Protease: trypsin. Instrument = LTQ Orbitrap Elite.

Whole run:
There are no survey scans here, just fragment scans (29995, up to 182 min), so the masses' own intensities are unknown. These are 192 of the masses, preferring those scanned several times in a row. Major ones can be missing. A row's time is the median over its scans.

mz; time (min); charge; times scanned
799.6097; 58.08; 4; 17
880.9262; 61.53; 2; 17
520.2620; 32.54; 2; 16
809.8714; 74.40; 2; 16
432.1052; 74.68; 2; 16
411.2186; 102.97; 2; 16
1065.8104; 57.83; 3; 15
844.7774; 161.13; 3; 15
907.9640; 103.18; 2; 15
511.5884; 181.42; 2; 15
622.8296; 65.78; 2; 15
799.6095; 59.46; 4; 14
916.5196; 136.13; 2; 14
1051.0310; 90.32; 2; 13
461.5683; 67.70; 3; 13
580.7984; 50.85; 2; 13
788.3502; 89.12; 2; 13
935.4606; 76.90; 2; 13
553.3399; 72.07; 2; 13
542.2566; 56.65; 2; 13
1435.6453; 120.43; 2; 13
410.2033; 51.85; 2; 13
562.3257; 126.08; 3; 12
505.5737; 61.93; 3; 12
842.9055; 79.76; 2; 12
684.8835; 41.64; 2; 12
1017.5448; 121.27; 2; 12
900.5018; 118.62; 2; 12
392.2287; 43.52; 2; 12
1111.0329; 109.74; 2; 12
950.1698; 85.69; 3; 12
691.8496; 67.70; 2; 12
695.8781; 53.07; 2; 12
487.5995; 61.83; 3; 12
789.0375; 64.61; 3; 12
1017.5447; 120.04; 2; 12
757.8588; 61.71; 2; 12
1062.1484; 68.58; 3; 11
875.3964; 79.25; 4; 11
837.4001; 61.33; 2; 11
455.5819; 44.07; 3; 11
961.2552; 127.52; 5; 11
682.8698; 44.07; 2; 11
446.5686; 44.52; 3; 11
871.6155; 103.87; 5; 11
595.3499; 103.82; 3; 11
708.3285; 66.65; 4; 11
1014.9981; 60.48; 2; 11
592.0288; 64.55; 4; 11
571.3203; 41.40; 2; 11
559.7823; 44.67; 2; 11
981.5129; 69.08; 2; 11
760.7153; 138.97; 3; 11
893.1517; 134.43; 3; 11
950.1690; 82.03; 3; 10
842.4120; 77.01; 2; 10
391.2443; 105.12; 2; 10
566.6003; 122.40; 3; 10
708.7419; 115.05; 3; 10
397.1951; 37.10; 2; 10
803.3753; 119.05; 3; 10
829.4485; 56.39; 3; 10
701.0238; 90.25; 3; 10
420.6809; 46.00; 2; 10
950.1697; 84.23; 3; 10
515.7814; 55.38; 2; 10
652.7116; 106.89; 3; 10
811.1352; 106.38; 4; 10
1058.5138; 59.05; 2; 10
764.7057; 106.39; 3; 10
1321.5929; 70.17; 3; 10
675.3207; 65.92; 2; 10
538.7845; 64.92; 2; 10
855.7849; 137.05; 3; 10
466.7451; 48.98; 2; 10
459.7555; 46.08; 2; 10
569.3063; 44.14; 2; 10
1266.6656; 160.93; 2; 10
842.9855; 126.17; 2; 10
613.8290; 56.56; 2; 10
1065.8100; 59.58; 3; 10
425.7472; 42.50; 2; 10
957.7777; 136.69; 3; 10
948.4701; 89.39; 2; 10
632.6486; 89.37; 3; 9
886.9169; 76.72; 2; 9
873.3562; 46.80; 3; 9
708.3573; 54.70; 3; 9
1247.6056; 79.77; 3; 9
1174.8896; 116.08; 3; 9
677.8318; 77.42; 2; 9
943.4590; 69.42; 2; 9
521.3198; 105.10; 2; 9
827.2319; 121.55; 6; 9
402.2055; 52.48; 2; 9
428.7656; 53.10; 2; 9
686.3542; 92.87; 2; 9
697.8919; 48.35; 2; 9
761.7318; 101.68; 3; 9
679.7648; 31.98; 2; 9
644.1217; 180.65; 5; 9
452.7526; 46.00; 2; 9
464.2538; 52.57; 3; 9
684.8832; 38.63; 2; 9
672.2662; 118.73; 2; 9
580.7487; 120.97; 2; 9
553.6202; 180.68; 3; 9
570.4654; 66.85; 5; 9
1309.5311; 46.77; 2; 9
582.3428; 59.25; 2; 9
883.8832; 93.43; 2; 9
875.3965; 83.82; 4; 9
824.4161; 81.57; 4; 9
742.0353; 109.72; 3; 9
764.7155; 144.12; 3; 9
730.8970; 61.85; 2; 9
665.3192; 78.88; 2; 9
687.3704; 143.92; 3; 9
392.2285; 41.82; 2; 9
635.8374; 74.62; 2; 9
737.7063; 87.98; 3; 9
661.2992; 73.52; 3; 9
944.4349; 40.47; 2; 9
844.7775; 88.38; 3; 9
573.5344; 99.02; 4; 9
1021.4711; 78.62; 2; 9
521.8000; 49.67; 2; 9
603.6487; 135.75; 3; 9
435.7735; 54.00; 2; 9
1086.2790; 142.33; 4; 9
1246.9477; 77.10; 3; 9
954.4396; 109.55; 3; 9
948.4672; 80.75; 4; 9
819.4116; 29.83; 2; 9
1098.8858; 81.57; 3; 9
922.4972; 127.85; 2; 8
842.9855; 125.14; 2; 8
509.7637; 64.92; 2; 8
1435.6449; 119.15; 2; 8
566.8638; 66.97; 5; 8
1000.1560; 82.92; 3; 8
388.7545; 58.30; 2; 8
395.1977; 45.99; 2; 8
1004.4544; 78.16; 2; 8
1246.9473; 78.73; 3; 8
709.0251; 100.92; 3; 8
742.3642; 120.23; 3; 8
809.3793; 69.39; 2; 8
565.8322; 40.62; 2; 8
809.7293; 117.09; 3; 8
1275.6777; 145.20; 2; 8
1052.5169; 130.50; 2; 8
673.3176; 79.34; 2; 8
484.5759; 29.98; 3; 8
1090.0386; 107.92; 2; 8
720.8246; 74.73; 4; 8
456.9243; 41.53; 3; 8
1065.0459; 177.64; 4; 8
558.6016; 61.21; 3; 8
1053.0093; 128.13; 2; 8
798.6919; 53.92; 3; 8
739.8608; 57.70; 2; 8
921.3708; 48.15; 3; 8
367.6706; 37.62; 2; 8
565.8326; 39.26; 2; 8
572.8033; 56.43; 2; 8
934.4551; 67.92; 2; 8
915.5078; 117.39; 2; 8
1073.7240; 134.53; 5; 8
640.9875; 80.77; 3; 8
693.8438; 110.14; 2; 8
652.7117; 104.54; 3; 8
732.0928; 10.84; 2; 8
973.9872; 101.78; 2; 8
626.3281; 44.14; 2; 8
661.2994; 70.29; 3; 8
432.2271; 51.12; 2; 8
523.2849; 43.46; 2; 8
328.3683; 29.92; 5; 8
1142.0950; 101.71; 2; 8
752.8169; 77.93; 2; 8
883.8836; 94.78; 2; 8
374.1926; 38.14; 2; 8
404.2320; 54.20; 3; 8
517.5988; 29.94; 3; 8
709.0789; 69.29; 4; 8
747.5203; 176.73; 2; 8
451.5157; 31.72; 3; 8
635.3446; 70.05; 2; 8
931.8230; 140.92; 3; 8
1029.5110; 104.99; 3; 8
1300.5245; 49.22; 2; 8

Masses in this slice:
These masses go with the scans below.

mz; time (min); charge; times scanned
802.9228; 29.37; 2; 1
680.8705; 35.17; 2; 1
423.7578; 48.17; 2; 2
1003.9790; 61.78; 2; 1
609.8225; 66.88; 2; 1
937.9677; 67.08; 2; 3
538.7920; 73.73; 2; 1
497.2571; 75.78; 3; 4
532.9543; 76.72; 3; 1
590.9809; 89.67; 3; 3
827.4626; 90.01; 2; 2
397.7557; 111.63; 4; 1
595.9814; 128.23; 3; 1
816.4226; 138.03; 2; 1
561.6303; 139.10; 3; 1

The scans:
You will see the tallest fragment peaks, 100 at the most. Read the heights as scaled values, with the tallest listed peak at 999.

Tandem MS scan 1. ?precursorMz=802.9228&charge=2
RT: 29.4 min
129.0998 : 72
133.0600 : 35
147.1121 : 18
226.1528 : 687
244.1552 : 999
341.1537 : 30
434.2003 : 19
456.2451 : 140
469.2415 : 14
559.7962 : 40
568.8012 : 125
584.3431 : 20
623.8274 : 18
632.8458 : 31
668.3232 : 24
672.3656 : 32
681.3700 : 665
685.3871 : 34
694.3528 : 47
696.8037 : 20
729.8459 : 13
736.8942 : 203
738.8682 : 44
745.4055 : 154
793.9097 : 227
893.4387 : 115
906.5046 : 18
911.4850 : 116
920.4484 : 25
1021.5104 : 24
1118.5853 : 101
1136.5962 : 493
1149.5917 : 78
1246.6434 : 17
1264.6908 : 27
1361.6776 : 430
First choice: DQPKPQPETKPDPK
Match probability: 0.90
Fragment ions:
147.1121	y1
456.2451	y4
584.3431	y5
685.3871	y6
911.4850	y8
1136.5962	y10
568.8012	y10^2
1264.6908	y11
632.8458	y11^2
681.3700	y12^2
745.4055	y13^2
469.2415	b4
694.3528	b6
920.4484	b8
1149.5917	b10
1246.6434	b11
623.8274	b11^2
1361.6776	b12
1118.5853	y10-H2O
559.7962	y10-H2O^2
672.3656	y12-H2O^2
736.8942	y13-NH3^2
793.9097	precursor-H2O^2
668.3232	int. PETKPD

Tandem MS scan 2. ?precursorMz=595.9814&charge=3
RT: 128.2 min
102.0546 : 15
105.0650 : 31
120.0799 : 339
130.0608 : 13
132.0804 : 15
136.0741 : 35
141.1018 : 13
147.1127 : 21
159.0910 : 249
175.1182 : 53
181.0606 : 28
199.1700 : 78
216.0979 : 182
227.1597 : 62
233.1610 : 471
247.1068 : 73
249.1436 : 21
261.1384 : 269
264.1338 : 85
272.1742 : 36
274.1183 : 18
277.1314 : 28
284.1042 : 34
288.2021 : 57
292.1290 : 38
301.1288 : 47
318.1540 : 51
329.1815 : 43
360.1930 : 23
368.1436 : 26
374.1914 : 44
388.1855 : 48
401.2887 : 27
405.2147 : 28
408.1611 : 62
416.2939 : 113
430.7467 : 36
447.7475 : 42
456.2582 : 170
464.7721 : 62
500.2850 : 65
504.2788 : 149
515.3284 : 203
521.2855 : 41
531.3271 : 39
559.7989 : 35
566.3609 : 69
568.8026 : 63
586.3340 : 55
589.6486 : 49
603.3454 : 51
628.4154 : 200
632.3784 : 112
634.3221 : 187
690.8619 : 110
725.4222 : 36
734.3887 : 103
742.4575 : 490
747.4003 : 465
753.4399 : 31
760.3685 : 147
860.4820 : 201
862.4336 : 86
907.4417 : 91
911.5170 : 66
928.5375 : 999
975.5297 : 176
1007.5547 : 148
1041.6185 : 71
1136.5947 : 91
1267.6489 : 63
First choice: QYLIMEFIDTDLRK selected as M+1
Match probability: 0.99
Fragment ions:
147.1127	y1
416.2939	y3
531.3271	y4
632.3784	y5
747.4003	y6
860.4820	y7
430.7467	y7^2
1007.5547	y8
504.2788	y8^2
1136.5947	y9
568.8026	y9^2
1267.6489	y10
634.3221	y10^2
690.8619	y11^2
292.1290	b2
405.2147	b3
559.7989	y9-H2O^2
274.1183	b2-H2O
388.1855	b3-NH3
500.2850	b4-H2O
760.3685	b6-H2O
907.4417	b7-H2O
264.1338	a2
589.6486	precursor-H2O^3
408.1611	int. MEF
102.0546	Imm-E
120.0799	Imm-F
136.0741	Imm-Y

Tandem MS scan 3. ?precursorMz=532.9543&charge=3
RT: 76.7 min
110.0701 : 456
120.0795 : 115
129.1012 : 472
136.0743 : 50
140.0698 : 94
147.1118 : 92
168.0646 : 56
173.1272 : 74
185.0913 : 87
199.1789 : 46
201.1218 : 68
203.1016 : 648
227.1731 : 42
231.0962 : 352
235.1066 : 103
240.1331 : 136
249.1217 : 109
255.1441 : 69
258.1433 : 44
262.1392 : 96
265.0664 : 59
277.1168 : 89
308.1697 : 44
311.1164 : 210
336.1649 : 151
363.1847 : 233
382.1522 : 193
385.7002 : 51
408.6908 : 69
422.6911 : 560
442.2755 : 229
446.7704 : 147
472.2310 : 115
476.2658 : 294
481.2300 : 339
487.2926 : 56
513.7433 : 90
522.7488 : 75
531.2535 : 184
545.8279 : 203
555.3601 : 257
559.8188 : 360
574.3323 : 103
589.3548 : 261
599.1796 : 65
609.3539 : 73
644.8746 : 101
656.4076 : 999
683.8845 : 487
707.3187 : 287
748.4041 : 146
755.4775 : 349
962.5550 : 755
First choice: TEFEKPYILITDK
Match probability: 0.99
Fragment ions:
147.1118	y1
262.1392	y2
363.1847	y3
476.2658	y4
589.3548	y5
962.5550	y8
545.8279	y9^2
683.8845	y11^2
748.4041	y12^2
231.0962	b2
129.1012	y1-H2O
203.1016	a2
487.2926	int. PYIL
120.0795	Imm-F
136.0743	Imm-Y

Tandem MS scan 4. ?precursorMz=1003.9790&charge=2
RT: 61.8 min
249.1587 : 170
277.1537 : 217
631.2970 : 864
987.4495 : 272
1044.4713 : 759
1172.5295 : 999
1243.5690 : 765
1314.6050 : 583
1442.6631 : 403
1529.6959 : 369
First choice: VYTQAGAAAGAGPQMPNMNR selected as M+2
Match probability: 0.90
Fragment ions:
631.2970	y5
987.4495	y8
1044.4713	y9
1172.5295	y11
1243.5690	y12
1314.6050	y13
1442.6631	y15

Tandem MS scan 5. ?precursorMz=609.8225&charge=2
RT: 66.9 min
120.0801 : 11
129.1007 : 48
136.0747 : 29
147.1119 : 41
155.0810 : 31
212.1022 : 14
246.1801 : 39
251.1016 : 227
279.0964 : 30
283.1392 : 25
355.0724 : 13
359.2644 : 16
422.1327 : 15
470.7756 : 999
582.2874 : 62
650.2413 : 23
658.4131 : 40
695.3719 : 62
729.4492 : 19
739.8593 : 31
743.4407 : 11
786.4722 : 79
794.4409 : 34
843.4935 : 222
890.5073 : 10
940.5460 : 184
First choice: DYPGGAGEIIVK
Match probability: 0.99
Fragment ions:
147.1119	y1
246.1801	y2
359.2644	y3
658.4131	y6
729.4492	y7
786.4722	y8
843.4935	y9
940.5460	y10
470.7756	y10^2
279.0964	b2
129.1007	y1-H2O
251.1016	a2
155.0810	int. PG
212.1022	int. PGG
283.1392	int. PGGA
136.0747	Imm-Y

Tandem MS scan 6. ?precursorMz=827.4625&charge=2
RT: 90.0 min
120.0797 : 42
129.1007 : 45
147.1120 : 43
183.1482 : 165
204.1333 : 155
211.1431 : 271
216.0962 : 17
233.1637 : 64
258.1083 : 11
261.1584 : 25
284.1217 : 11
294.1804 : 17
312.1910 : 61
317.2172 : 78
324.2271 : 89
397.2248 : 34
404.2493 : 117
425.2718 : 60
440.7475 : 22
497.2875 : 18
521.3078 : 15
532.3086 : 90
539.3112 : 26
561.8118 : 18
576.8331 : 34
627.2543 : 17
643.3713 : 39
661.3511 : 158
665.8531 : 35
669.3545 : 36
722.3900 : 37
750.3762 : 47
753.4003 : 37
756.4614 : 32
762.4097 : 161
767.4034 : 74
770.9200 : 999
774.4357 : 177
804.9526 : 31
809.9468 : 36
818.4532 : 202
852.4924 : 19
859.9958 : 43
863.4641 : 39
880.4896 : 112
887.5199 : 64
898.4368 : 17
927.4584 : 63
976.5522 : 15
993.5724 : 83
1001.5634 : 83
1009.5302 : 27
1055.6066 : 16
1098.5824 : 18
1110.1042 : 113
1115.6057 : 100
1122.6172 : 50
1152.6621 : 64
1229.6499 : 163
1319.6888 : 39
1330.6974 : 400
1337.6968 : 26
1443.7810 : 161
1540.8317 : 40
First choice: IPLTSNNIIDQQLGK
Match probability: 0.55
Other possibilities: IPLTNSNIIDQQLGK 0.40
Fragment ions, taking the likeliest candidate:
147.1120	y1
204.1333	y2
317.2172	y3
1229.6499	y11
1330.6974	y12
665.8531	y12^2
1443.7810	y13
722.3900	y13^2
1540.8317	y14
770.9200	y14^2
211.1431	b2
324.2271	b3
425.2718	b4
1337.6968	b12
129.1007	y1-H2O
762.4097	y14-NH3^2
1319.6888	b12-H2O
183.1482	a2
818.4532	precursor-H2O^2
294.1804	int. PLT-H2O
312.1910	int. PLT

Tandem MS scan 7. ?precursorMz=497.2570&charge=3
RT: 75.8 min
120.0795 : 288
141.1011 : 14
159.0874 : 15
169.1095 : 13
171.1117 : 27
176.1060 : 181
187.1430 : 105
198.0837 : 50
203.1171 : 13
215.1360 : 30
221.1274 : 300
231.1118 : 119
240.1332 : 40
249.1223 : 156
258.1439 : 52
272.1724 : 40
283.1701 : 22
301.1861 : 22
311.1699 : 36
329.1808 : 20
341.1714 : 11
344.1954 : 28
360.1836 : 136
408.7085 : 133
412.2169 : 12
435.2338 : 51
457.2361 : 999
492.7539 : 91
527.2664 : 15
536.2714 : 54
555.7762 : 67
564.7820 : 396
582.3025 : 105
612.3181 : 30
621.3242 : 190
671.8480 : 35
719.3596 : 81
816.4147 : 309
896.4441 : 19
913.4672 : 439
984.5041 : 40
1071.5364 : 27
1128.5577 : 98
First choice: FTLGSAPPHFYPR
Match probability: 0.99
Fragment ions:
272.1724	y2
435.2338	y3
582.3025	y4
719.3596	y5
360.1836	y5^2
816.4147	y6
408.7085	y6^2
913.4672	y7
457.2361	y7^2
984.5041	y8
492.7539	y8^2
1071.5364	y9
536.2714	y9^2
1128.5577	y10
564.7820	y10^2
621.3242	y11^2
671.8480	y12^2
249.1223	b2
896.4441	y7-NH3
527.2664	y9-H2O^2
555.7762	y10-H2O^2
612.3181	y11-H2O^2
231.1118	b2-H2O
344.1954	b3-H2O
221.1274	a2
171.1117	int. LG
240.1332	int. LGS-H2O
258.1439	int. LGS
329.1808	int. LGSA
120.0795	Imm-F

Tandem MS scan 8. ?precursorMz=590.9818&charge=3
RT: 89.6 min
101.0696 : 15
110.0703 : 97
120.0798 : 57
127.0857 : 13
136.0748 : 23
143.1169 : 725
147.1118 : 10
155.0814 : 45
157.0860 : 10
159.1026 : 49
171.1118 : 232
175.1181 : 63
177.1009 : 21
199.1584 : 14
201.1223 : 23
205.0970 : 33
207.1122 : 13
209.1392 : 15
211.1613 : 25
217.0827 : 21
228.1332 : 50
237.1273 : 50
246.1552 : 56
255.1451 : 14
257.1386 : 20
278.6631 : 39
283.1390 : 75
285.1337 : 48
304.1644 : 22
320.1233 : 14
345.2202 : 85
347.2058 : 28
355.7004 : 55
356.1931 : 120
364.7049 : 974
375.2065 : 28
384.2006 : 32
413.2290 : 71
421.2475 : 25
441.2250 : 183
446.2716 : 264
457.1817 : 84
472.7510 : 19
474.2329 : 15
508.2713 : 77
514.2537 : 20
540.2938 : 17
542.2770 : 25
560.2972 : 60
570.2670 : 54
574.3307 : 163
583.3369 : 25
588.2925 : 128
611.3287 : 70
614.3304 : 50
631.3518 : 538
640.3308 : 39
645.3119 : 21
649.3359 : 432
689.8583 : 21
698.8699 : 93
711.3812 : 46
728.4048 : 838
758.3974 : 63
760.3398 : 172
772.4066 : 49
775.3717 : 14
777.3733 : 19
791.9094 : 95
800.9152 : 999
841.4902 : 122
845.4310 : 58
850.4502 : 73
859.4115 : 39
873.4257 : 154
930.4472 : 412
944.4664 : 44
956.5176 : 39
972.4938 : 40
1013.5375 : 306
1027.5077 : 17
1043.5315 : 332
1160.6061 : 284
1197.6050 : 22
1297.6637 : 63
First choice: AVGFVHFGDLPGQTVAR
Match probability: 0.99
Fragment ions:
175.1181	y1
246.1552	y2
345.2202	y3
446.2716	y4
574.3307	y5
631.3518	y6
728.4048	y7
364.7049	y7^2
841.4902	y8
421.2475	y8^2
956.5176	y9
1013.5375	y10
1160.6061	y11
1297.6637	y12
649.3359	y12^2
698.8699	y13^2
772.4066	y14^2
800.9152	y15^2
850.4502	y16^2
171.1118	b2
228.1332	b3
375.2065	b4
611.3287	b6
758.3974	b7
930.4472	b9
1043.5315	b10
1197.6050	b12
278.6631	y5-H2O^2
614.3304	y6-NH3
711.3812	y7-NH3
355.7004	y7-H2O^2
356.1931	y7-NH3^2
640.3308	y12-H2O^2
689.8583	y13-H2O^2
791.9094	y15-H2O^2
143.1169	a2
347.2058	a4
583.3369	a6
127.0857	int. PG-CO
155.0814	int. PG
177.1009	int. GF-CO
201.1223	int. TV
205.0970	int. GF
257.1386	int. HF-CO
283.1390	int. PGQ
285.1337	int. HF
304.1644	int. VGF
320.1233	int. FGD
384.2006	int. FVH
441.2250	int. GFVH
457.1817	int. HFGD
101.0696	Imm-Q
110.0703	Imm-H
120.0798	Imm-F

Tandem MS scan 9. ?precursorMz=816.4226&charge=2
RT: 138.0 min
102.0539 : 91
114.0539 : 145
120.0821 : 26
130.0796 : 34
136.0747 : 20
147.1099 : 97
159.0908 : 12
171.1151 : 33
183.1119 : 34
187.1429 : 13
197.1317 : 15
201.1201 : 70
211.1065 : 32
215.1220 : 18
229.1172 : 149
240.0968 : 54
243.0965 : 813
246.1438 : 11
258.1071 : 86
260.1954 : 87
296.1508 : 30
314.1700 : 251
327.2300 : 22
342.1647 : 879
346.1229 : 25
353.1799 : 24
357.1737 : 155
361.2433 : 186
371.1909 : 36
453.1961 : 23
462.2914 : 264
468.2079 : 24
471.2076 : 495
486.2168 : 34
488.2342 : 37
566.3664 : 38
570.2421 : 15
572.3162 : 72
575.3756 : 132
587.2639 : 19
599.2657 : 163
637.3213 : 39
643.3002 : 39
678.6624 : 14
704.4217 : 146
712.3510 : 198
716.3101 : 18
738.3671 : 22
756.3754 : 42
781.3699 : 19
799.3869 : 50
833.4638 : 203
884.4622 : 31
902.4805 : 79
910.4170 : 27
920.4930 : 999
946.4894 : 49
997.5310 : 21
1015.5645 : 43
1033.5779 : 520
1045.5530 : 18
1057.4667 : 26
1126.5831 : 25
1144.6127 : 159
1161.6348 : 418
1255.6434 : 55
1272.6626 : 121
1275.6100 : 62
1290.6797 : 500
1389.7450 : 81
First choice: [+42.0106]-AEVEQLSEELTTLK
Match probability: 0.99
Fragment ions:
147.1099	y1
260.1954	y2
361.2433	y3
462.2914	y4
575.3756	y5
704.4217	y6
833.4638	y7
920.4930	y8
1033.5779	y9
1161.6348	y10
1290.6797	y11
1389.7450	y12
114.0539	b1
243.0965	b2
342.1647	b3
471.2076	b4
599.2657	b5
712.3510	b6
799.3869	b7
1057.4667	b9
902.4805	y8-H2O
1015.5645	y9-H2O
1144.6127	y10-NH3
572.3162	y10-H2O^2
1272.6626	y11-H2O
637.3213	y11-NH3^2
453.1961	b4-H2O
781.3699	b7-H2O
910.4170	b8-H2O
314.1700	a3
211.1065	int. EV-H2O
229.1172	int. EV
240.0968	int. EQ-H2O
258.1071	int. EQ
346.1229	int. SEE
353.1799	int. EQL-H2O
357.1737	int. VEQ
371.1909	int. EQL
486.2168	int. EVEQ
102.0539	Imm-E

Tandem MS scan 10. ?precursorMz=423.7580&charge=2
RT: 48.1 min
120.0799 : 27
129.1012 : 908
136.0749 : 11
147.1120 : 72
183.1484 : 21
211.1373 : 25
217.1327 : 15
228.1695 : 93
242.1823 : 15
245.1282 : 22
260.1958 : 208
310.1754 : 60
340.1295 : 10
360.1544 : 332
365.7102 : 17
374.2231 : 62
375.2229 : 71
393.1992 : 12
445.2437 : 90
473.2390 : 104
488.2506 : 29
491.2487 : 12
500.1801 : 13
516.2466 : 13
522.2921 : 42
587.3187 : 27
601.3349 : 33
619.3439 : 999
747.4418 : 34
First choice: VKPFDIK
Match probability: 0.99
Fragment ions:
147.1120	y1
260.1958	y2
375.2229	y3
522.2921	y4
619.3439	y5
310.1754	y5^2
747.4418	y6
374.2231	y6^2
228.1695	b2
587.3187	b5
129.1012	y1-H2O
601.3349	y5-H2O
365.7102	y6-NH3^2
217.1327	int. PF-CO
245.1282	int. PF
360.1544	int. PFD
473.2390	int. PFDI
488.2506	int. KPFD
120.0799	Imm-F

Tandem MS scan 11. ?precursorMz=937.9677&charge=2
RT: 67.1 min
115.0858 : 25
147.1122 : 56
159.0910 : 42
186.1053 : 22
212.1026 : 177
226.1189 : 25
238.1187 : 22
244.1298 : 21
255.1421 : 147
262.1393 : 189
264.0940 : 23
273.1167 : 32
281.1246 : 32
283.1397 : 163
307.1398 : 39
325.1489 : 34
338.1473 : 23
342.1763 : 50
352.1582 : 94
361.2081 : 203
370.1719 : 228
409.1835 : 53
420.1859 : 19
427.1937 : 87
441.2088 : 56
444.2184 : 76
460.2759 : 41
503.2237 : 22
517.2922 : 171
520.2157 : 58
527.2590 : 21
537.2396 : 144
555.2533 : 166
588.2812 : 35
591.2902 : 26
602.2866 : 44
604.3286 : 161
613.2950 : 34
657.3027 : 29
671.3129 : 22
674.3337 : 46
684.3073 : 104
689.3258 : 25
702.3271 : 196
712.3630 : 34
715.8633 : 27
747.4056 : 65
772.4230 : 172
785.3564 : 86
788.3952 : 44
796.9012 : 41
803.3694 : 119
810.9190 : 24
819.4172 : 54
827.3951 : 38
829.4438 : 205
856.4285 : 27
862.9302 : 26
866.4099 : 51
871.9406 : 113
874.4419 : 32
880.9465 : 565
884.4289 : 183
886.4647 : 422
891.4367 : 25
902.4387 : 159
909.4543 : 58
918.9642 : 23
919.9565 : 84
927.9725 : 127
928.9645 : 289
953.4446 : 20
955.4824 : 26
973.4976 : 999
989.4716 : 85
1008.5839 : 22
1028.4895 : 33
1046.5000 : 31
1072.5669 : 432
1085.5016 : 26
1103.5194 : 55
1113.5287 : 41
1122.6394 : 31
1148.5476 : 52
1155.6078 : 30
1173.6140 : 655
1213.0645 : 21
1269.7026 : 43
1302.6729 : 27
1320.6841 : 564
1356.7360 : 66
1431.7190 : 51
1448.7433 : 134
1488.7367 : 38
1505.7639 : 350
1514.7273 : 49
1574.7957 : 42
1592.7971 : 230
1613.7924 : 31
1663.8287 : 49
First choice: GGPASGQFTVSGGPASGVVDK
Match probability: 0.99
Fragment ions:
147.1122	y1
262.1393	y2
361.2081	y3
460.2759	y4
604.3286	y6
772.4230	y8
829.4438	y9
886.4647	y10
973.4976	y11
1072.5669	y12
1173.6140	y13
1320.6841	y14
1448.7433	y15
1505.7639	y16
1592.7971	y17
796.9012	y17^2
1663.8287	y18
880.9465	y19^2
909.4543	y20^2
212.1026	b3
283.1397	b4
370.1719	b5
427.1937	b6
555.2533	b7
702.3271	b8
803.3694	b9
902.4387	b10
989.4716	b11
1046.5000	b12
1103.5194	b13
1514.7273	b18
1613.7924	b19
244.1298	y2-H2O
955.4824	y11-H2O
1155.6078	y13-H2O
1302.6729	y14-H2O
1431.7190	y15-NH3
715.8633	y15-H2O^2
1488.7367	y16-NH3
1574.7957	y17-H2O
788.3952	y17-NH3^2
871.9406	y19-H2O^2
352.1582	b5-H2O
409.1835	b6-H2O
537.2396	b7-H2O
684.3073	b8-H2O
785.3564	b9-H2O
884.4289	b10-H2O
1028.4895	b12-H2O
1085.5016	b13-H2O
342.1763	a5
527.2590	a7
874.4419	a10
928.9645	precursor-H2O^2
226.1189	int. GPA
420.1859	int. SGQF
441.2088	int. PASGQ
588.2812	int. PASGQF

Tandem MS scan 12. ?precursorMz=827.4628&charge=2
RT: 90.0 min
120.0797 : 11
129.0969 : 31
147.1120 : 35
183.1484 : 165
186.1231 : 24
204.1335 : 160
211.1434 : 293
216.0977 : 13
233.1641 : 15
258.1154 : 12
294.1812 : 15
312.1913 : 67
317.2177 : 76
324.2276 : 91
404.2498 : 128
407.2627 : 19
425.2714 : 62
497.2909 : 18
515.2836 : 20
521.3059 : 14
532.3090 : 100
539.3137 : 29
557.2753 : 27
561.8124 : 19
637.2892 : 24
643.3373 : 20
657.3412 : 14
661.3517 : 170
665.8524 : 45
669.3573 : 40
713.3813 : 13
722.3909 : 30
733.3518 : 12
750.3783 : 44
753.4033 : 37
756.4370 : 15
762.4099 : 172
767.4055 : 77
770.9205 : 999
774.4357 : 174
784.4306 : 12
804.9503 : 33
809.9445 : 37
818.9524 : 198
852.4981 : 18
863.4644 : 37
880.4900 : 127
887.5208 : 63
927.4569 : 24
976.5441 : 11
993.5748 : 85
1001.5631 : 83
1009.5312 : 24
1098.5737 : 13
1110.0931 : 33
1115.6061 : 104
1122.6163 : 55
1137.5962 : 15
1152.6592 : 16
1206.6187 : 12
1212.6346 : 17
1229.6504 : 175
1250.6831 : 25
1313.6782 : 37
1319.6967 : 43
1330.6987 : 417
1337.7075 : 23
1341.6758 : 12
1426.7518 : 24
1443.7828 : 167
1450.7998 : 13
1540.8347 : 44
First choice: IPLTNSNIIDQQLGK
Match probability: 0.45
Other possibilities: IPLTSNNIIDQQLGK 0.25
Fragment ions, taking the likeliest candidate:
147.1120	y1
204.1335	y2
317.2177	y3
1115.6061	y10
1229.6504	y11
1330.6987	y12
665.8524	y12^2
1443.7828	y13
722.3909	y13^2
1540.8347	y14
770.9205	y14^2
211.1434	b2
324.2276	b3
425.2714	b4
539.3137	b5
1337.7075	b12
1450.7998	b13
186.1231	y2-H2O
784.4306	y7-NH3
1098.5737	y10-NH3
1212.6346	y11-NH3
1313.6782	y12-NH3
657.3412	y12-NH3^2
1426.7518	y13-NH3
713.3813	y13-H2O^2
762.4099	y14-NH3^2
407.2627	b4-H2O
521.3059	b5-H2O
1319.6967	b12-H2O
183.1484	a2
818.9524	precursor-NH3^2
216.0977	int. TN
294.1812	int. PLT-H2O
312.1913	int. PLT

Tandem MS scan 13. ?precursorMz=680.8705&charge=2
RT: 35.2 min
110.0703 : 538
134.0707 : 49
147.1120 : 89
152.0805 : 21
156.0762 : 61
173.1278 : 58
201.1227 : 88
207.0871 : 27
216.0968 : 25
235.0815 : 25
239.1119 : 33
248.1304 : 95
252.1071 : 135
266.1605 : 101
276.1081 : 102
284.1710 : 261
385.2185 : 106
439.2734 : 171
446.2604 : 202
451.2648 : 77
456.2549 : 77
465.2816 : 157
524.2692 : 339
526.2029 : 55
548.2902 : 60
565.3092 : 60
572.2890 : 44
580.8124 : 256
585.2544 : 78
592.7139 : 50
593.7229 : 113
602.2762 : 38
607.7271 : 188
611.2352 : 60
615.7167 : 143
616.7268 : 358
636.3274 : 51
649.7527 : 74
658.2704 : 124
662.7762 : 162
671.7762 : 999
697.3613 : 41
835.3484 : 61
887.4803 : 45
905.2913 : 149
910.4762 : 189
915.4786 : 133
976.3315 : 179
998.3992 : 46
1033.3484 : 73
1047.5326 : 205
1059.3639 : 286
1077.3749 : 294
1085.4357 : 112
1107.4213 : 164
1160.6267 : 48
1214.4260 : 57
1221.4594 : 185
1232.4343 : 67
First choice: SIIHNVNHPTTK
Match probability: 0.99
Fragment ions:
147.1120	y1
446.2604	y4
697.3613	y6
910.4762	y8
1047.5326	y9
524.2692	y9^2
580.8124	y10^2
201.1227	b2
451.2648	b4
565.3092	b5
915.4786	b8
173.1278	a2
887.4803	a8
110.0703	Imm-H

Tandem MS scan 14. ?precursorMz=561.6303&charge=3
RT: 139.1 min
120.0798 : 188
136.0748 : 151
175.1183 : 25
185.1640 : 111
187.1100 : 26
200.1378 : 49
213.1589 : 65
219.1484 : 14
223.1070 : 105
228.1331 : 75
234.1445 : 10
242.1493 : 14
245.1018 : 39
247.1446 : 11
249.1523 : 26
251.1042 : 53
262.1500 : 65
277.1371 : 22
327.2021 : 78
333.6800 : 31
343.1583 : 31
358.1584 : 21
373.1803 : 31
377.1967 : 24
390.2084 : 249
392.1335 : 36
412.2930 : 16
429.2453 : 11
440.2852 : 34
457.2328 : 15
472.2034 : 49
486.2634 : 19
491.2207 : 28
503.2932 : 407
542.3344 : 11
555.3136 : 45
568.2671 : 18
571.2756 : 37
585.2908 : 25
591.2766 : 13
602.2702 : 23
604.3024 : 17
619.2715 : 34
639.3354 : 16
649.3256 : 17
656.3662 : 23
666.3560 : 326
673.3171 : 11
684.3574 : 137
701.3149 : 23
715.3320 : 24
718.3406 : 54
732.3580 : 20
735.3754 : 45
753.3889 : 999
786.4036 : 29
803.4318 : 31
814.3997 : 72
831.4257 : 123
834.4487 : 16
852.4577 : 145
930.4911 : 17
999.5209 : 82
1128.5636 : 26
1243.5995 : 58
First choice: VLNLDEFVSYLQSR
Match probability: 0.99
Fragment ions:
175.1183	y1
262.1500	y2
390.2084	y3
503.2932	y4
666.3560	y5
333.6800	y5^2
753.3889	y6
377.1967	y6^2
852.4577	y7
999.5209	y8
1128.5636	y9
1243.5995	y10
213.1589	b2
327.2021	b3
440.2852	b4
555.3136	b5
684.3574	b6
831.4257	b7
930.4911	b8
373.1803	y3-NH3
486.2634	y4-NH3
649.3256	y5-NH3
735.3754	y6-H2O
834.4487	y7-H2O
814.3997	b7-NH3
185.1640	a2
412.2930	a4
803.4318	a7
200.1378	int. LN-CO
219.1484	int. FV-CO
223.1070	int. SY-CO
228.1331	int. LN
242.1493	int. LQ
247.1446	int. FV
251.1042	int. SY
343.1583	int. NLD
358.1584	int. LDE
472.2034	int. NLDE
120.0798	Imm-F
136.0748	Imm-Y

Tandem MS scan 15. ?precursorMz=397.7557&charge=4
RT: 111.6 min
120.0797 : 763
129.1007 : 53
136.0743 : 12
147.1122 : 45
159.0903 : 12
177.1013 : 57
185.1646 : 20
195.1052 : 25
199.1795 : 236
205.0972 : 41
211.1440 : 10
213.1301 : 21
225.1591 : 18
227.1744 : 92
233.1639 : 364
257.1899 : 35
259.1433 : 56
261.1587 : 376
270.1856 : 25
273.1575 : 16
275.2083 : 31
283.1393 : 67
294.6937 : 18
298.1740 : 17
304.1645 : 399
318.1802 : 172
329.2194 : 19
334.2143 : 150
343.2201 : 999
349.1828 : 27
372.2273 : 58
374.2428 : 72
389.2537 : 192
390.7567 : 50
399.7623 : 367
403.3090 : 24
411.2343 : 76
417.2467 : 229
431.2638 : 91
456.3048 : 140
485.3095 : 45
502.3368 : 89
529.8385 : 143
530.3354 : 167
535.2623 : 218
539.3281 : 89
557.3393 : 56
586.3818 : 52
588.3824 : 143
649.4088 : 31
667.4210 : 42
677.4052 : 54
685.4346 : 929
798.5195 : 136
First choice: VGFLLFLLPGQKKK
Match probability: 0.99
Fragment ions:
147.1122	y1
275.2083	y2
403.3090	y3
588.3824	y5
294.6937	y5^2
685.4346	y6
343.2201	y6^2
798.5195	y7
399.7623	y7^2
456.3048	y8^2
529.8385	y9^2
586.3818	y10^2
304.1645	b3
417.2467	b4
530.3354	b5
677.4052	b6
129.1007	a2
389.2537	a4
502.3368	a5
649.4088	a6
177.1013	int. GF-CO
199.1795	int. LL-CO
205.0972	int. GF
211.1440	int. LP
227.1744	int. LL
233.1639	int. FL-CO
261.1587	int. FL
283.1393	int. PGQ
318.1802	int. GFL
374.2428	int. FLL
411.2343	int. PGQK
431.2638	int. GFLL
539.3281	int. PGQKK
120.0797	Imm-F

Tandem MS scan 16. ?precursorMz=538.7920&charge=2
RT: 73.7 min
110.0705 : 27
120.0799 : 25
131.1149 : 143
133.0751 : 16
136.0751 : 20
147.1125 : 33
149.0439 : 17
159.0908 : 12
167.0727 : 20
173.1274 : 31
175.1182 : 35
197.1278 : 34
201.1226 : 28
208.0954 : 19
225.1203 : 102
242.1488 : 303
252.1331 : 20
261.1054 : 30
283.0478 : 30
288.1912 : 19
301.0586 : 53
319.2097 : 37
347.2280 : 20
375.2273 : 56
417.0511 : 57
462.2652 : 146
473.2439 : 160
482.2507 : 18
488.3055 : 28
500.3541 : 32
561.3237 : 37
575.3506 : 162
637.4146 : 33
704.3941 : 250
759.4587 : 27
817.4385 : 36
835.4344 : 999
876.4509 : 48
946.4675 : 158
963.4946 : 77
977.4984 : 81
First choice: LQMELSSLR
Match probability: 0.99
Fragment ions:
175.1182	y1
462.2652	y4
575.3506	y5
704.3941	y6
835.4344	y7
963.4946	y8
482.2507	y8^2
242.1488	b2
946.4675	y8-NH3
473.2439	y8-H2O^2
225.1203	b2-NH3
173.1274	int. LS-CO
201.1226	int. LS

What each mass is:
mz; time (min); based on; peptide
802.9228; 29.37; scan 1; DQPKPQPETKPDPK
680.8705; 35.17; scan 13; SIIHNVNHPTTK
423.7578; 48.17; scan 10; VKPFDIK
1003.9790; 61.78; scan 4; VYTQAGAAAGAGPQMPNMNR selected as M+2
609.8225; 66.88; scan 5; DYPGGAGEIIVK
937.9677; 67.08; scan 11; GGPASGQFTVSGGPASGVVDK
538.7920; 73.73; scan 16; LQMELSSLR
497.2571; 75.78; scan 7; FTLGSAPPHFYPR
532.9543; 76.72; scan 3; TEFEKPYILITDK
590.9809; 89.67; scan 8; AVGFVHFGDLPGQTVAR
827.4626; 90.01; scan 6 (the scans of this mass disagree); IPLTSNNIIDQQLGK (uncertain)
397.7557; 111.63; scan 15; VGFLLFLLPGQKKK
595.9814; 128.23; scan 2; QYLIMEFIDTDLRK selected as M+1
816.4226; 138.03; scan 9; [+42.0106]-AEVEQLSEELTTLK
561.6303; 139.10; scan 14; VLNLDEFVSYLQSR